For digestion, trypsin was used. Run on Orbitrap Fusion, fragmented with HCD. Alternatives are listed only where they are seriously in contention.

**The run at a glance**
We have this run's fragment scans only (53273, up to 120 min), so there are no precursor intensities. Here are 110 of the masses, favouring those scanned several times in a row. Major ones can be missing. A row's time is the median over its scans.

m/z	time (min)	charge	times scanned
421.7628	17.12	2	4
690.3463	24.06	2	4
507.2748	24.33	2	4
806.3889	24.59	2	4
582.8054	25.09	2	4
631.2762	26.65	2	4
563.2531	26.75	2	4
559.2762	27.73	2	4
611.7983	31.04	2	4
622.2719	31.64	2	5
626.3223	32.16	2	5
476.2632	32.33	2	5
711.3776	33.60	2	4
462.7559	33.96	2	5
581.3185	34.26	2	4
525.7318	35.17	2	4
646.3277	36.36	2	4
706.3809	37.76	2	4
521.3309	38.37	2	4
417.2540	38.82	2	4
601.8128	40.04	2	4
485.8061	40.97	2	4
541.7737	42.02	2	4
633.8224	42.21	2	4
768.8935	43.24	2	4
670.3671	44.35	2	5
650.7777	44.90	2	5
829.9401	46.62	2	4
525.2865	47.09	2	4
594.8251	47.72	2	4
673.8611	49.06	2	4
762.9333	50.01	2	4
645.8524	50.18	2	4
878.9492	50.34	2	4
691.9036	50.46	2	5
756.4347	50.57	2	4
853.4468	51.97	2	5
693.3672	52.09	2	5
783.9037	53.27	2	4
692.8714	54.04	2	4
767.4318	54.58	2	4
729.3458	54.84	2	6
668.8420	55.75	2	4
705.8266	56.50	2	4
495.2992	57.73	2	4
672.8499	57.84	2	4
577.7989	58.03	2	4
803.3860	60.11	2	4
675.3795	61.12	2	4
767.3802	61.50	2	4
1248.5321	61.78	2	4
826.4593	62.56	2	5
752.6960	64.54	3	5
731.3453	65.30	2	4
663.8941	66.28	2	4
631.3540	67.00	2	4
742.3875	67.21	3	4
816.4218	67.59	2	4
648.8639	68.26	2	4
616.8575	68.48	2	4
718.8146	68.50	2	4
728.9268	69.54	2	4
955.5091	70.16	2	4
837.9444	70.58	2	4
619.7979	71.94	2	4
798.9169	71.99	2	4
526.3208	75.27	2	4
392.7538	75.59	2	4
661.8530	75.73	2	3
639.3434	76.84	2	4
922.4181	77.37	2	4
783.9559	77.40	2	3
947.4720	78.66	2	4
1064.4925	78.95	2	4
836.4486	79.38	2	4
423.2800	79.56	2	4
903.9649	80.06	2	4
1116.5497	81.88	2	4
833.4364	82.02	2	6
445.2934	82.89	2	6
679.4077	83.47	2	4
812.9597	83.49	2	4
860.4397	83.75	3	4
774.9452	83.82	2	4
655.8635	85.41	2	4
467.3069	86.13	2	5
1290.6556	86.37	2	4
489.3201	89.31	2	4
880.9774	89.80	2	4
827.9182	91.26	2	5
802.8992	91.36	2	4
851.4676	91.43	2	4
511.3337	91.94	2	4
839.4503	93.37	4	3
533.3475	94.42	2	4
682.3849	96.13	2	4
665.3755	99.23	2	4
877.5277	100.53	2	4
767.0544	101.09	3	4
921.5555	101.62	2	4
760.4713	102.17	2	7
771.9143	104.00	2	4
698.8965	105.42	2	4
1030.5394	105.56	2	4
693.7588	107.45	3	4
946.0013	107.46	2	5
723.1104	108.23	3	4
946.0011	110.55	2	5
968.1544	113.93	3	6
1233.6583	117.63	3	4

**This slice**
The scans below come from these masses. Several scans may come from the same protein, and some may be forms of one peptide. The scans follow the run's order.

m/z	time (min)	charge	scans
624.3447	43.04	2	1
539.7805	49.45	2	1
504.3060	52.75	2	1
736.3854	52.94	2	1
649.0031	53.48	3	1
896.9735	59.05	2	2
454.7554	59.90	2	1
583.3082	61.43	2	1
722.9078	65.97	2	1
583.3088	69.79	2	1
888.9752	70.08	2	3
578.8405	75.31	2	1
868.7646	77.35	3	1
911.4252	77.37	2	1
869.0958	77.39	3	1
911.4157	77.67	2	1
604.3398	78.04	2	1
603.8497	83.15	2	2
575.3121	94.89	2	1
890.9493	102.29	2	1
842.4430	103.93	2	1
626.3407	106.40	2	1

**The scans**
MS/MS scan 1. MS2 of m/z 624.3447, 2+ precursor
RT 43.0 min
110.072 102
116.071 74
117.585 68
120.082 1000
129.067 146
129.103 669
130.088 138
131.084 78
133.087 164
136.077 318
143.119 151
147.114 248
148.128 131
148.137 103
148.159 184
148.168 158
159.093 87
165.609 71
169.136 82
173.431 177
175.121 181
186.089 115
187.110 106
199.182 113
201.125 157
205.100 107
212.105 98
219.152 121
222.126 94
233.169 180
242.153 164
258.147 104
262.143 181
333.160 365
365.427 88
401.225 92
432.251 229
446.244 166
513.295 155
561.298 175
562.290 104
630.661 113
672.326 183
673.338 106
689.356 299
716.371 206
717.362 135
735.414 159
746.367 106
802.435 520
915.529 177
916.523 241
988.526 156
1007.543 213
Peptide: FGQLIQEGIDK
Conf.: secure, 99%
Annotated peaks:
120.082,Imm-F
129.103,y1-H2O
130.088,y1-NH3
147.114,y1
205.100,b2
262.143,y2
333.160,b3
432.251,y4
446.244,b4
513.295,y9-H2O 2+
561.298,y5
672.326,y6-NH3
689.356,y6
802.435,y7
915.529,y8

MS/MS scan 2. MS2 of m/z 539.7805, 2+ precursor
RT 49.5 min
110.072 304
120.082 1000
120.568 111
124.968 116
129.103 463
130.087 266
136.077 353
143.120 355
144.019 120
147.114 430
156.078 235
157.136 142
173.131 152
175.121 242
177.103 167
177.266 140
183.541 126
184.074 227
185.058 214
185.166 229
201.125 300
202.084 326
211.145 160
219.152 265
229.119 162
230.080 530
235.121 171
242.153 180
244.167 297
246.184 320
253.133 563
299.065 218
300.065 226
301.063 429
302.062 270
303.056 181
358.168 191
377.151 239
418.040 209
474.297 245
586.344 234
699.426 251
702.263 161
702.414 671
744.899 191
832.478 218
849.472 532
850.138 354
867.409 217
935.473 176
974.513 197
Peptide: NDFDLEVVK
Conf.: secure, 99%
Annotated peaks:
120.082,Imm-F
129.103,y1-H2O
130.087,y1-NH3
147.114,y1
202.084,a2
230.080,b2
246.184,y2
358.168,internal DLE
377.151,b3
474.297,y4
702.414,y6
849.472,y7

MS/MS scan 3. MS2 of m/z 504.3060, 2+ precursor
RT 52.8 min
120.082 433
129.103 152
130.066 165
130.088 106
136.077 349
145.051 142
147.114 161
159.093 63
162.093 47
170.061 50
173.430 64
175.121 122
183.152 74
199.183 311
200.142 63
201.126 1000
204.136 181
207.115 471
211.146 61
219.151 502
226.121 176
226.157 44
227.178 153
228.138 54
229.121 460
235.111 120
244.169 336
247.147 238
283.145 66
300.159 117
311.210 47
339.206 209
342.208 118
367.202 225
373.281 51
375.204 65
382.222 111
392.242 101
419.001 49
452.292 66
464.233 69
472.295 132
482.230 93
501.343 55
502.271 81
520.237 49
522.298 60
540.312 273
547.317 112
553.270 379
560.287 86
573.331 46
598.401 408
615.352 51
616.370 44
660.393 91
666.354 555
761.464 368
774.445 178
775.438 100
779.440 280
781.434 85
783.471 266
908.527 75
Peptide: VFYPQIIK
Conf.: secure, 99%
Annotated peaks:
120.082,Imm-F
129.103,y1-H2O
130.088,y1-NH3
136.077,Imm-Y
147.114,y1
219.151,a2
247.147,b2
339.206,internal PQI
373.281,y3
382.222,a3
452.292,internal PQII
501.343,y4
502.271,internal YPQI
598.401,y5
761.464,y6
908.527,y7
Probably co-isolated: DLILADYGK, charge 2, m/z 504.28; its peaks: y2 204.136, b2 229.121, b3 342.208, y3 367.202, y4 482.230, y5 553.270, y6 666.354, y7 779.440

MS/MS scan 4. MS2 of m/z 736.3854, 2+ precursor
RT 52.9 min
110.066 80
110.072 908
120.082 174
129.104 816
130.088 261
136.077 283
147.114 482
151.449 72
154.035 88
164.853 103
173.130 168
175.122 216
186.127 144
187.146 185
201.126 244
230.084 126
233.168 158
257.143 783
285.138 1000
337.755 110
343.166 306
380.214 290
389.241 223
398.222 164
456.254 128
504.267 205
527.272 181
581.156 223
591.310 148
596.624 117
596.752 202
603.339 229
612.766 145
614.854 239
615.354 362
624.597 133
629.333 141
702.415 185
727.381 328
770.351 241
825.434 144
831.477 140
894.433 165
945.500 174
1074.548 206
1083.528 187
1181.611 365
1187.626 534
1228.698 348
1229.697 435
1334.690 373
Peptide: HFLENEVVDLEK
Conf.: secure, 99%
Annotated peaks:
110.072,Imm-H
120.082,Imm-F
129.104,y1-H2O
130.088,y1-NH3
147.114,y1
257.143,a2
285.138,b2
343.166,internal NEV
380.214,b3-H2O
389.241,y3
398.222,b3
504.267,y4
527.272,b4
603.339,y5
702.415,y6
727.381,precursor-H2O 2+
770.351,b6
945.500,y8
1074.548,y9
1083.528,b9
1187.626,y10
1334.690,y11

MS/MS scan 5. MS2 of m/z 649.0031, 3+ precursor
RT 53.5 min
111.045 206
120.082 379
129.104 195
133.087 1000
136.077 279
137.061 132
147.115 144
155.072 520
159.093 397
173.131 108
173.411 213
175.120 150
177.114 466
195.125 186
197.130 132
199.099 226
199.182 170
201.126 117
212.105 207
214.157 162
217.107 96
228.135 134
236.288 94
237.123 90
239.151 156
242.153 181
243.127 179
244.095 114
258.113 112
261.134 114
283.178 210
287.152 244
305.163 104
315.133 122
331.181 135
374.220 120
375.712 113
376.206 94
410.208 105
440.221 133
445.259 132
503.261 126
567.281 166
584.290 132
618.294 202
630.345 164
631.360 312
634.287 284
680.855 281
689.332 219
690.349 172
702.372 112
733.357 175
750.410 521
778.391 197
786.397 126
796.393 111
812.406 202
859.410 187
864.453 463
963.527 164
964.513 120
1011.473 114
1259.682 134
Peptide: QLIDDPNWVNPNLHNR
Conf.: probable, 90%
Annotated peaks:
159.093,Imm-W
175.120,y1
214.157,a2
242.153,b2
375.712,y6 2+
567.281,b5-H2O
680.855,y11 2+
750.410,y6
796.393,b7
864.453,y7
963.527,y8

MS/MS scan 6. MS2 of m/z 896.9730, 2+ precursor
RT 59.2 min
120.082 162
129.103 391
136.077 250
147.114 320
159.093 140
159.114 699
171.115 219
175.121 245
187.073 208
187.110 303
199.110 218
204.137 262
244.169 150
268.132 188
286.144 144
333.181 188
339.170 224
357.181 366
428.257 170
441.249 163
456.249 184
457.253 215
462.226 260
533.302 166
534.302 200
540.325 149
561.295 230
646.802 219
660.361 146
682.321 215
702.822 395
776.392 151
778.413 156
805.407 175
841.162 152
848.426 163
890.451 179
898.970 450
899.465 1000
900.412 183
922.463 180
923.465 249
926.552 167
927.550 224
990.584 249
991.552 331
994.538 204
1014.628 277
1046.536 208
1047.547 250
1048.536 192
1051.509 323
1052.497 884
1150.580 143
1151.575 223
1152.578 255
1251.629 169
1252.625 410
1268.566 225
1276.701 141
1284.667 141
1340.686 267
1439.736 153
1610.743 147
Peptide: TPSAVGYQPM(+15.99)LVSEIGK
Conf.: probable, 90%
Annotated peaks:
129.103,y1-H2O
136.077,Imm-Y
147.114,y1
171.115,a2
187.110,y2-NH3
199.110,b2
204.137,y2
268.132,b3-H2O
286.144,b3
339.170,b4-H2O
357.181,b4
428.257,y4-H2O
456.249,b5
533.302,y5

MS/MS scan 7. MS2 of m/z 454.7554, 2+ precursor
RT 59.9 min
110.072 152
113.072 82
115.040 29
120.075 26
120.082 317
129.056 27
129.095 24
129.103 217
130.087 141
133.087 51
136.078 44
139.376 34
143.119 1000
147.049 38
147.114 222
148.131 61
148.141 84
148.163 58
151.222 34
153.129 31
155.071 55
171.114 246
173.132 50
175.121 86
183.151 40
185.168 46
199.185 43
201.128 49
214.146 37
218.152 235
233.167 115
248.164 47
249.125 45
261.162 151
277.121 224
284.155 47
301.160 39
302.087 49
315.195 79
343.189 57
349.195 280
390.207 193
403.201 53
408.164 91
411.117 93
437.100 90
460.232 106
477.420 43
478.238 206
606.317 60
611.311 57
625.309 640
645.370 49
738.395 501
Peptide: GLLFEMAK
Conf.: secure, 99%
Annotated peaks:
120.082,Imm-F
129.103,y1-H2O
130.087,y1-NH3
143.119,a2
147.114,y1
171.114,b2
201.128,y2-NH3
218.152,y2
233.167,internal LF-CO
249.125,internal FE-CO
261.162,internal LF
277.121,internal FE
349.195,y3
390.207,internal LFE
408.164,internal FEM
460.232,y4-H2O
478.238,y4
625.309,y5
738.395,y6

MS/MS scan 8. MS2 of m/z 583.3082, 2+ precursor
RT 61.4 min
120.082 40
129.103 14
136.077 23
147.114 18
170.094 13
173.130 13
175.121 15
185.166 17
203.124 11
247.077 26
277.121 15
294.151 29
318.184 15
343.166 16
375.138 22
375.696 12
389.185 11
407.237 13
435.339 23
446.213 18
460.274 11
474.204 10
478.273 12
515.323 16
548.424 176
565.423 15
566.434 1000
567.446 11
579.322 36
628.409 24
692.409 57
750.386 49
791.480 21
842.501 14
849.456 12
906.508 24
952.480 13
Peptide: GAMDVITAIM(+15.99)K
Conf.: probable, 90%
Annotated peaks:
129.103,y1-H2O
147.114,y1
277.121,y2-NH3
294.151,y2
375.138,b4
407.237,y3
446.213,a5
474.204,b5
478.273,y4
515.323,y5-CH4SO
579.322,y5
628.409,y6-CH4SO
692.409,y6
791.480,y7
842.501,y8-CH4SO
906.508,y8

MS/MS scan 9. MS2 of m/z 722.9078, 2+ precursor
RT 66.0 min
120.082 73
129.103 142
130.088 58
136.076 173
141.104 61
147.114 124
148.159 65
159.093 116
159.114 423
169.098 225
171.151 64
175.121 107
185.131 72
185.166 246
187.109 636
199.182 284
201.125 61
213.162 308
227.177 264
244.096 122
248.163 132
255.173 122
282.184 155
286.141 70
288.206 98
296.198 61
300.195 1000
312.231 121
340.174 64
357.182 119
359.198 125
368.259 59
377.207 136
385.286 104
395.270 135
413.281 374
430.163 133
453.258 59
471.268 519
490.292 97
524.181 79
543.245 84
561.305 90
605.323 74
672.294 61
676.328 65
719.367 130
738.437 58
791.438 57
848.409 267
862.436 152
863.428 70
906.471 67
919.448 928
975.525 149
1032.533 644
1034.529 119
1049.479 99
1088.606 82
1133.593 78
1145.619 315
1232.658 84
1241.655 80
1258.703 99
Peptide: SVLLIAENDIETK
Conf.: secure, 99%
Annotated peaks:
129.103,y1-H2O
130.088,y1-NH3
147.114,y1
159.114,a2
169.098,b2-H2O
185.131,internal IA
185.166,internal VL-CO
187.109,b2
199.182,internal LL-CO
213.162,internal VL
227.177,internal LL
244.096,internal EN
248.163,y2
282.184,b3-H2O
300.195,b3
359.198,y3-H2O
377.207,y3
385.286,a4
395.270,b4-H2O
413.281,b4
430.163,internal AEND
490.292,y4
605.323,y5
719.367,y6
848.409,y7
919.448,y8
1032.533,y9
1145.619,y10
1258.703,y11

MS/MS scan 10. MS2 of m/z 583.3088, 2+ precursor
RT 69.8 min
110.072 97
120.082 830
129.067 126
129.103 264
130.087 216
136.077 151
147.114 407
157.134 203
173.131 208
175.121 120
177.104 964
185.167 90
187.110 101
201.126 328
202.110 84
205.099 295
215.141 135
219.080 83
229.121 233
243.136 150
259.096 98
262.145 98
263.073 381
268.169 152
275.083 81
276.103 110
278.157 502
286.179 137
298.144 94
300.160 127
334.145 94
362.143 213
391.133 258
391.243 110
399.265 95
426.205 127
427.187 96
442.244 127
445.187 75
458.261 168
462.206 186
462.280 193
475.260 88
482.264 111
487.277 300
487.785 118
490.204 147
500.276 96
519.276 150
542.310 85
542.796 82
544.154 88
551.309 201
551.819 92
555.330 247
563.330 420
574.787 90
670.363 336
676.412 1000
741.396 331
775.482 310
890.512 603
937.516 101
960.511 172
Peptide: GAM(+15.99)DVITAIMK
Conf.: secure, 99%
Annotated peaks:
129.067,b2
129.103,y1-H2O
130.087,y1-NH3
147.114,y1
268.169,internal ITA-H2O
276.103,b3
278.157,y2
286.179,internal ITA
362.143,internal M(+15.99)DV
391.133,b4
391.243,y3
399.265,internal ITAI
426.205,b5-CH4SO
462.206,a5
462.280,y4
487.277,y9-CH4SO 2+
490.204,b5
519.276,y9 2+
551.309,precursor-CH4SO 2+
563.330,y5
574.787,precursor-NH3 2+
676.412,y6
775.482,y7
890.512,y8

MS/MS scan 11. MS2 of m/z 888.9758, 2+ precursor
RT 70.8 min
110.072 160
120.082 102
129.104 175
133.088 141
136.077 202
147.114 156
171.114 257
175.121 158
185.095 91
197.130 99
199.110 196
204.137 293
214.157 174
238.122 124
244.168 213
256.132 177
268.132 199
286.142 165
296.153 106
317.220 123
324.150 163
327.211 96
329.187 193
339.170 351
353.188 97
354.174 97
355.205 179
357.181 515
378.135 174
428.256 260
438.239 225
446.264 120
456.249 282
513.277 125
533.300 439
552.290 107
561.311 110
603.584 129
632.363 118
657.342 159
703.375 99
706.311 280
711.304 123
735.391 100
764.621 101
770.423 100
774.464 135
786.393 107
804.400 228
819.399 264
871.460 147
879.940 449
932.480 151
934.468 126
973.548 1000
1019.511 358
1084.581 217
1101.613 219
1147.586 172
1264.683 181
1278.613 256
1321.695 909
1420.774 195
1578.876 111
Relative to scan 6, this peptide measures about 15.99 Da lighter. Recurring here: scan 6's b2, b3, b4, b5, y1, y2 and y5.
Peptide: TPSAVGYQPMLVSEIGK
Conf.: secure, 99%
Annotated peaks:
129.104,y1-H2O
136.077,Imm-Y
147.114,y1
171.114,a2
185.095,internal PS
199.110,b2
204.137,y2
238.122,internal PSA-H2O
256.132,internal PSA
268.132,b3-H2O
286.142,b3
317.220,y3
329.187,a4
339.170,b4-H2O
357.181,b4
428.256,y4-H2O
438.239,b5-H2O
446.264,y4
456.249,b5
513.277,b6
533.300,y5
632.363,y6
786.393,b8-H2O
804.400,b8
973.548,y9
1084.581,y10-NH3
1101.613,y10
1264.683,y11
1321.695,y12
1420.774,y13

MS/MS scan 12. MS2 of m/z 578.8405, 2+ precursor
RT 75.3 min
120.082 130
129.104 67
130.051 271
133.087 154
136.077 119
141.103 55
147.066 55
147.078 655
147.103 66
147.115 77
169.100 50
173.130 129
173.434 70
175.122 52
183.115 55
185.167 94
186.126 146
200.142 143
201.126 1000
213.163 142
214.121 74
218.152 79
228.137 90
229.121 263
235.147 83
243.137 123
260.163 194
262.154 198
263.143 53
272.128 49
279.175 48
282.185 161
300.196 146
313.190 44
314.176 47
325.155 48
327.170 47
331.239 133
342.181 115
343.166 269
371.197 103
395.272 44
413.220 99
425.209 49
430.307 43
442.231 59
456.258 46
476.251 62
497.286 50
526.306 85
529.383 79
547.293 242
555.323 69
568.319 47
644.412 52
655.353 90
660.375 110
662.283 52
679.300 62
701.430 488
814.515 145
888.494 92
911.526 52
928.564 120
Peptide: DLNIGDVVLAK
Conf.: secure, 99%
Annotated peaks:
129.104,y1-H2O
147.115,y1
200.142,y2-H2O
201.126,a2
218.152,y2
229.121,b2
272.128,internal GDV
314.176,internal DVV
325.155,b3-H2O
331.239,y3
343.166,b3
371.197,internal GDVV
430.307,y4
529.383,y5
644.412,y6
701.430,y7
814.515,y8
911.526,y9-NH3
928.564,y9

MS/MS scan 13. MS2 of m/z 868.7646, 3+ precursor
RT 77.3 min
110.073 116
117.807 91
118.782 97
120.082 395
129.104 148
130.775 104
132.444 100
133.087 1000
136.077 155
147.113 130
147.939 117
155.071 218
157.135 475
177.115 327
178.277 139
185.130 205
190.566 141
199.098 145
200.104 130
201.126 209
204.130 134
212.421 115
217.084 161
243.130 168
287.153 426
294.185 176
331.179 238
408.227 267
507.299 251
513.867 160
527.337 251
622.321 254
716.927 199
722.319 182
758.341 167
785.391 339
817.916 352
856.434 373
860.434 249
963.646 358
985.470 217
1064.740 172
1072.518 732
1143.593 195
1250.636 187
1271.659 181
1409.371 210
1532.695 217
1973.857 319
Peptide: ALQSGTTHYLAQNFSEAYDVNFK
Conf.: secure, 99%
Annotated peaks:
110.073,Imm-H
120.082,Imm-F
129.104,y1-H2O
136.077,Imm-Y
147.113,y1
157.135,a2
185.130,b2
294.185,y2
408.227,y3
507.299,y4
622.321,y5
758.341,y13-NH3 2+
785.391,y6
856.434,y7
985.470,y8
1072.518,y9
1143.593,b11
1271.659,b12
1532.695,y13

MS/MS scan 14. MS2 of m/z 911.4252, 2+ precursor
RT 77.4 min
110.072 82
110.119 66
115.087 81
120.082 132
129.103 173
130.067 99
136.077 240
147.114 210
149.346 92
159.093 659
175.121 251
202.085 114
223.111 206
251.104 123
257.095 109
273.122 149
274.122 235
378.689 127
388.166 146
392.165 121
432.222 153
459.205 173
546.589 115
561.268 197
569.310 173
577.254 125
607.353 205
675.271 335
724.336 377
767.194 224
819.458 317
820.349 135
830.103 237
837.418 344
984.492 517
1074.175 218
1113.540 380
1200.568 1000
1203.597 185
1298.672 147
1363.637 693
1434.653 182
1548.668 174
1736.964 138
Peptide: WSNAYSEFLYEQER
Conf.: probable, 90%
Annotated peaks:
120.082,Imm-F
136.077,Imm-Y
159.093,Imm-W
175.121,y1
202.085,internal SN
223.111,internal YS-CO
251.104,internal YS
273.122,internal SNA
274.122,b2
388.166,b3
432.222,y3
459.205,b4
561.268,y4
724.336,y5
820.349,b7-H2O
837.418,y6
984.492,y7
1113.540,y8
1200.568,y9
1363.637,y10
1434.653,y11

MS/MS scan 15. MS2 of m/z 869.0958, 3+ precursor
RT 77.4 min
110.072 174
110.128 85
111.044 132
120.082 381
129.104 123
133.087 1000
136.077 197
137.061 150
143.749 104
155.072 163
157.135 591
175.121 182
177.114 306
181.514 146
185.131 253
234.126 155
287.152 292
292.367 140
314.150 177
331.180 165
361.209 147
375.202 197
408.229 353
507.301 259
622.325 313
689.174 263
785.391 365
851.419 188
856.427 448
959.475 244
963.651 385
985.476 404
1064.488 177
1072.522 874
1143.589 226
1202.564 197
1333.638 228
Peptide: ALQSGTTHYLAQNFSEAYDVNFK selected as M+1
Conf.: probable, 90%
Annotated peaks:
110.072,Imm-H
120.082,Imm-F
129.104,y1-H2O
136.077,Imm-Y
157.135,a2
185.131,b2
314.150,internal AQN
408.229,y3
507.301,y4
622.325,y5
785.391,y6
856.427,y7
959.475,b9
985.476,y8
1072.522,y9
1143.589,b11
1202.564,y10-NH3
1333.638,y11

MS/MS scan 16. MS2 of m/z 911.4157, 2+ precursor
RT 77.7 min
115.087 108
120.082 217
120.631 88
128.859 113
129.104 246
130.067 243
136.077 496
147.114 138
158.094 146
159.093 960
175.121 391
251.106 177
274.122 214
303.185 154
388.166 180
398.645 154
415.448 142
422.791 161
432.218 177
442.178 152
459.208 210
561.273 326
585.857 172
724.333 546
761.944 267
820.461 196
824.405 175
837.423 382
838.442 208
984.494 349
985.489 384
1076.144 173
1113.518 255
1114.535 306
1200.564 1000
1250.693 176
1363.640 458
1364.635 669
Same precursor as scan 14 and at about the same time. Shared peaks include that scan's y3, y4, y5, y6, y7, y8, y9 and y10.
Peptide: WSNAYSEFLYEQER
Conf.: secure, 99%
Annotated peaks:
120.082,Imm-F
136.077,Imm-Y
158.094,y1-NH3
159.093,Imm-W
175.121,y1
251.106,internal YS
274.122,b2
388.166,b3
432.218,y3
442.178,b4-NH3
459.208,b4
561.273,y4
724.333,y5
837.423,y6
984.494,y7
985.489,y7 iso1
1113.518,y8
1200.564,y9
1363.640,y10
1364.635,y10 iso1

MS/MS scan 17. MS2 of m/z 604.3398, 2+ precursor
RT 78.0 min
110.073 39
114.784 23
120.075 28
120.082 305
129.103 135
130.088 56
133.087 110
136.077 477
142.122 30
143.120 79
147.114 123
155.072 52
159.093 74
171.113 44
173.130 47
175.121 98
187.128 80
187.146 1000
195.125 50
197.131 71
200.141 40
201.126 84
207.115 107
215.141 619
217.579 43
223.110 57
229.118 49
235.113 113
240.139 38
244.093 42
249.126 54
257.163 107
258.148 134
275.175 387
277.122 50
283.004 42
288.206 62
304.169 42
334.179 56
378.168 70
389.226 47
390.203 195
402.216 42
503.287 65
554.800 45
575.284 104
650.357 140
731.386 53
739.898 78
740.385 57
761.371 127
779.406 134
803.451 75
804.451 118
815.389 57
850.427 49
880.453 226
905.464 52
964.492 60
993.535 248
Peptide: TLITEFLN(+0.98)QK
Conf.: secure, 99%
Annotated peaks:
120.082,Imm-F
129.103,y1-H2O
130.088,y1-NH3
147.114,y1
187.146,a2
197.131,b2-H2O
215.141,b2
244.093,internal N(+0.98)Q
249.126,internal EF-CO
257.163,y2-H2O
258.148,y2-NH3
275.175,y2
277.122,internal EF
378.168,internal TEF
390.203,y3
503.287,y4
650.357,y5
779.406,y6
880.453,y7
993.535,y8

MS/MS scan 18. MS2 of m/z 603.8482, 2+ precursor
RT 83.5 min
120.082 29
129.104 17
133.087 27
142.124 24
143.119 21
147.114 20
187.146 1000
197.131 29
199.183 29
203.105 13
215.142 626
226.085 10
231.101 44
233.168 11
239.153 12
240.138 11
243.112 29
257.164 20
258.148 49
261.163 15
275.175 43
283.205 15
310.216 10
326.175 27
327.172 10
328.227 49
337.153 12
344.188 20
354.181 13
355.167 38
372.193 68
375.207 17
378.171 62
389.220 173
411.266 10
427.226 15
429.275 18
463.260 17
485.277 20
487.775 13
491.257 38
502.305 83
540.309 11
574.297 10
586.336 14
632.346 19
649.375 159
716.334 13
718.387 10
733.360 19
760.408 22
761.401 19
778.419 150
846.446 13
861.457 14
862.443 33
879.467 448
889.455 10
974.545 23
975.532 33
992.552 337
Against scan 17, this peptide measures about 0.98 Da lighter. Recurring here: scan 17's b2, y1 and y2. Moved by the same mass: that scan's y3 to 389.220, y4 to 502.305, y5 to 649.375, y6 to 778.419, y7 to 879.467.
Peptide: TLITEFLNQK
Conf.: secure, 99%
Annotated peaks:
120.082,Imm-F
129.104,y1-H2O
147.114,y1
187.146,a2
197.131,b2-H2O
203.105,internal TE-CO
215.142,b2
231.101,internal TE
233.168,internal FL-CO
243.112,internal NQ
257.164,y2-H2O
258.148,y2-NH3
261.163,internal FL
275.175,y2
310.216,b3-H2O
326.175,internal ITE-H2O
328.227,b3
344.188,internal ITE
372.193,y3-NH3
375.207,internal FLN
378.171,internal TEF
389.220,y3
411.266,b4-H2O
429.275,b4
485.277,y4-NH3
487.775,y8-H2O 2+
491.257,internal ITEF
502.305,y4
540.309,b5-H2O
632.346,y5-NH3
649.375,y5
760.408,y6-H2O
778.419,y6
861.457,y7-H2O
862.443,y7-NH3
879.467,y7
974.545,y8-H2O
975.532,y8-NH3
992.552,y8

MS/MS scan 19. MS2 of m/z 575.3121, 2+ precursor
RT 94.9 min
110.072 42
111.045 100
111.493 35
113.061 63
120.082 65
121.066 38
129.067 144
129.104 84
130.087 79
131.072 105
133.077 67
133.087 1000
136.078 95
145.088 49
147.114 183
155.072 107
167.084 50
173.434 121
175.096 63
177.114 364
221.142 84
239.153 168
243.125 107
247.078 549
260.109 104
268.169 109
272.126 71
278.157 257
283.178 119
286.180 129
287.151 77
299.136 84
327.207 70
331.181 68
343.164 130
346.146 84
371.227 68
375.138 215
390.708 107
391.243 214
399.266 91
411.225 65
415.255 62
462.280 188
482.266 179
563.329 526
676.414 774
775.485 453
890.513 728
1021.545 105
Compared with scan 8, the neutral mass is about 15.99 Da lighter. The peaks in common include that scan's b4 and y1. Moved by the same mass: that scan's y2 to 278.157, y3 to 391.243, y4 to 462.280, y5 to 563.329, y6 to 676.414.
Peptide: GAMDVITAIMK
Conf.: secure, 99%
Annotated peaks:
129.067,b2
129.104,y1-H2O
130.087,y1-NH3
147.114,y1
247.078,internal MD
260.109,b3
268.169,internal ITA-H2O
278.157,y2
286.180,internal ITA
346.146,internal MDV
375.138,b4
391.243,y3
399.266,internal ITAI
462.280,y4
563.329,y5
676.414,y6
775.485,y7
890.513,y8
1021.545,y9

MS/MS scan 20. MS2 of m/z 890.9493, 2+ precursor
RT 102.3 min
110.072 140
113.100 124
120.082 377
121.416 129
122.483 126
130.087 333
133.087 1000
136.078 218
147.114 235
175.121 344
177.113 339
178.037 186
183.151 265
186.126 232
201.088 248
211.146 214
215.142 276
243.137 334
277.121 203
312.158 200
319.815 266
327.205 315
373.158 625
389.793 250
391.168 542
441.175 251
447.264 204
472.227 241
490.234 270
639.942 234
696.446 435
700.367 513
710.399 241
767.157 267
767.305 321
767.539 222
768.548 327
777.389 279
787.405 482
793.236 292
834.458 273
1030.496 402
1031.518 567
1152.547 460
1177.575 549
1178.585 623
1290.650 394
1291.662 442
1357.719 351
Peptide: EFNVLFGWSPNNDLK selected as M+1
Conf.: secure, 99%
Annotated peaks:
120.082,Imm-F
130.087,y1-NH3
147.114,y1
277.121,b2
327.205,internal NVL
373.158,b3-H2O
391.168,b3
441.175,internal PNND
472.227,b4-H2O
490.234,b4
700.367,y6
787.405,y7
1030.496,y9
1177.575,b10
1178.585,b10 iso1
1290.650,y11
1291.662,y11 iso1

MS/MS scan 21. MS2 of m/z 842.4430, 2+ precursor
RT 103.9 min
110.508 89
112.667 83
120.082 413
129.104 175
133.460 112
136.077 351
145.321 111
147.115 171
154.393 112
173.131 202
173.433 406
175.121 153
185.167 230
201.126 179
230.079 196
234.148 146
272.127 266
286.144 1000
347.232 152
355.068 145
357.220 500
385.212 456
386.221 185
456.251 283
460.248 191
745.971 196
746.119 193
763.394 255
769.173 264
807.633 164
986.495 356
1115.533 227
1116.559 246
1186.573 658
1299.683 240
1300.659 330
Peptide: IGDVLAEVDYDFLSK
Conf.: probable, 90%
Annotated peaks:
120.082,Imm-F
129.104,y1-H2O
136.077,Imm-Y
147.115,y1
173.131,internal LS-CO
201.126,internal LS
234.148,y2
272.127,internal GDV
286.144,b3
347.232,y3
357.220,a4
385.212,b4
986.495,y8
1115.533,y9
1186.573,y10

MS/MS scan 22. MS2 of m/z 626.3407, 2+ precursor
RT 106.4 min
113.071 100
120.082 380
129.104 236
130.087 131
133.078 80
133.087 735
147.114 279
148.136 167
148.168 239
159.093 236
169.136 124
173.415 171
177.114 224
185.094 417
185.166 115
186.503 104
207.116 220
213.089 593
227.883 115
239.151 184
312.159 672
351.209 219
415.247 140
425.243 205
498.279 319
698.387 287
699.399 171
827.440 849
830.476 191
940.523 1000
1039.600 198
Peptide: DPVLESIFGFK
Conf.: secure, 99%
Annotated peaks:
120.082,Imm-F
129.104,y1-H2O
130.087,y1-NH3
147.114,y1
185.094,a2
213.089,b2
312.159,b3
351.209,y3
425.243,b4
498.279,y4
698.387,y6
827.440,y7
940.523,y8
1039.600,y9

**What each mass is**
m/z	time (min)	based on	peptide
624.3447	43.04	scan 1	FGQLIQEGIDK
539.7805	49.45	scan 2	NDFDLEVVK
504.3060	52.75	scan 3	VFYPQIIK
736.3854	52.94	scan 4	HFLENEVVDLEK
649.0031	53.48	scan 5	QLIDDPNWVNPNLHNR
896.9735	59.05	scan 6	TPSAVGYQPM(+15.99)LVSEIGK
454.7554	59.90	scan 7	GLLFEMAK
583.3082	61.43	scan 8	GAMDVITAIM(+15.99)K
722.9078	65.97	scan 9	SVLLIAENDIETK
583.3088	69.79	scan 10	GAM(+15.99)DVITAIMK
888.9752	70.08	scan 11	TPSAVGYQPMLVSEIGK
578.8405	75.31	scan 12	DLNIGDVVLAK
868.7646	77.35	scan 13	ALQSGTTHYLAQNFSEAYDVNFK
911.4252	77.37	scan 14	WSNAYSEFLYEQER
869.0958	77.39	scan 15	ALQSGTTHYLAQNFSEAYDVNFK selected as M+1
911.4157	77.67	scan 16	WSNAYSEFLYEQER
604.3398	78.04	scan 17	TLITEFLN(+0.98)QK
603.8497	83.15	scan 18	TLITEFLNQK
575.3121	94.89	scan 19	GAMDVITAIMK
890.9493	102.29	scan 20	EFNVLFGWSPNNDLK selected as M+1
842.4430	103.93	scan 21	IGDVLAEVDYDFLSK
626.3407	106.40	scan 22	DPVLESIFGFK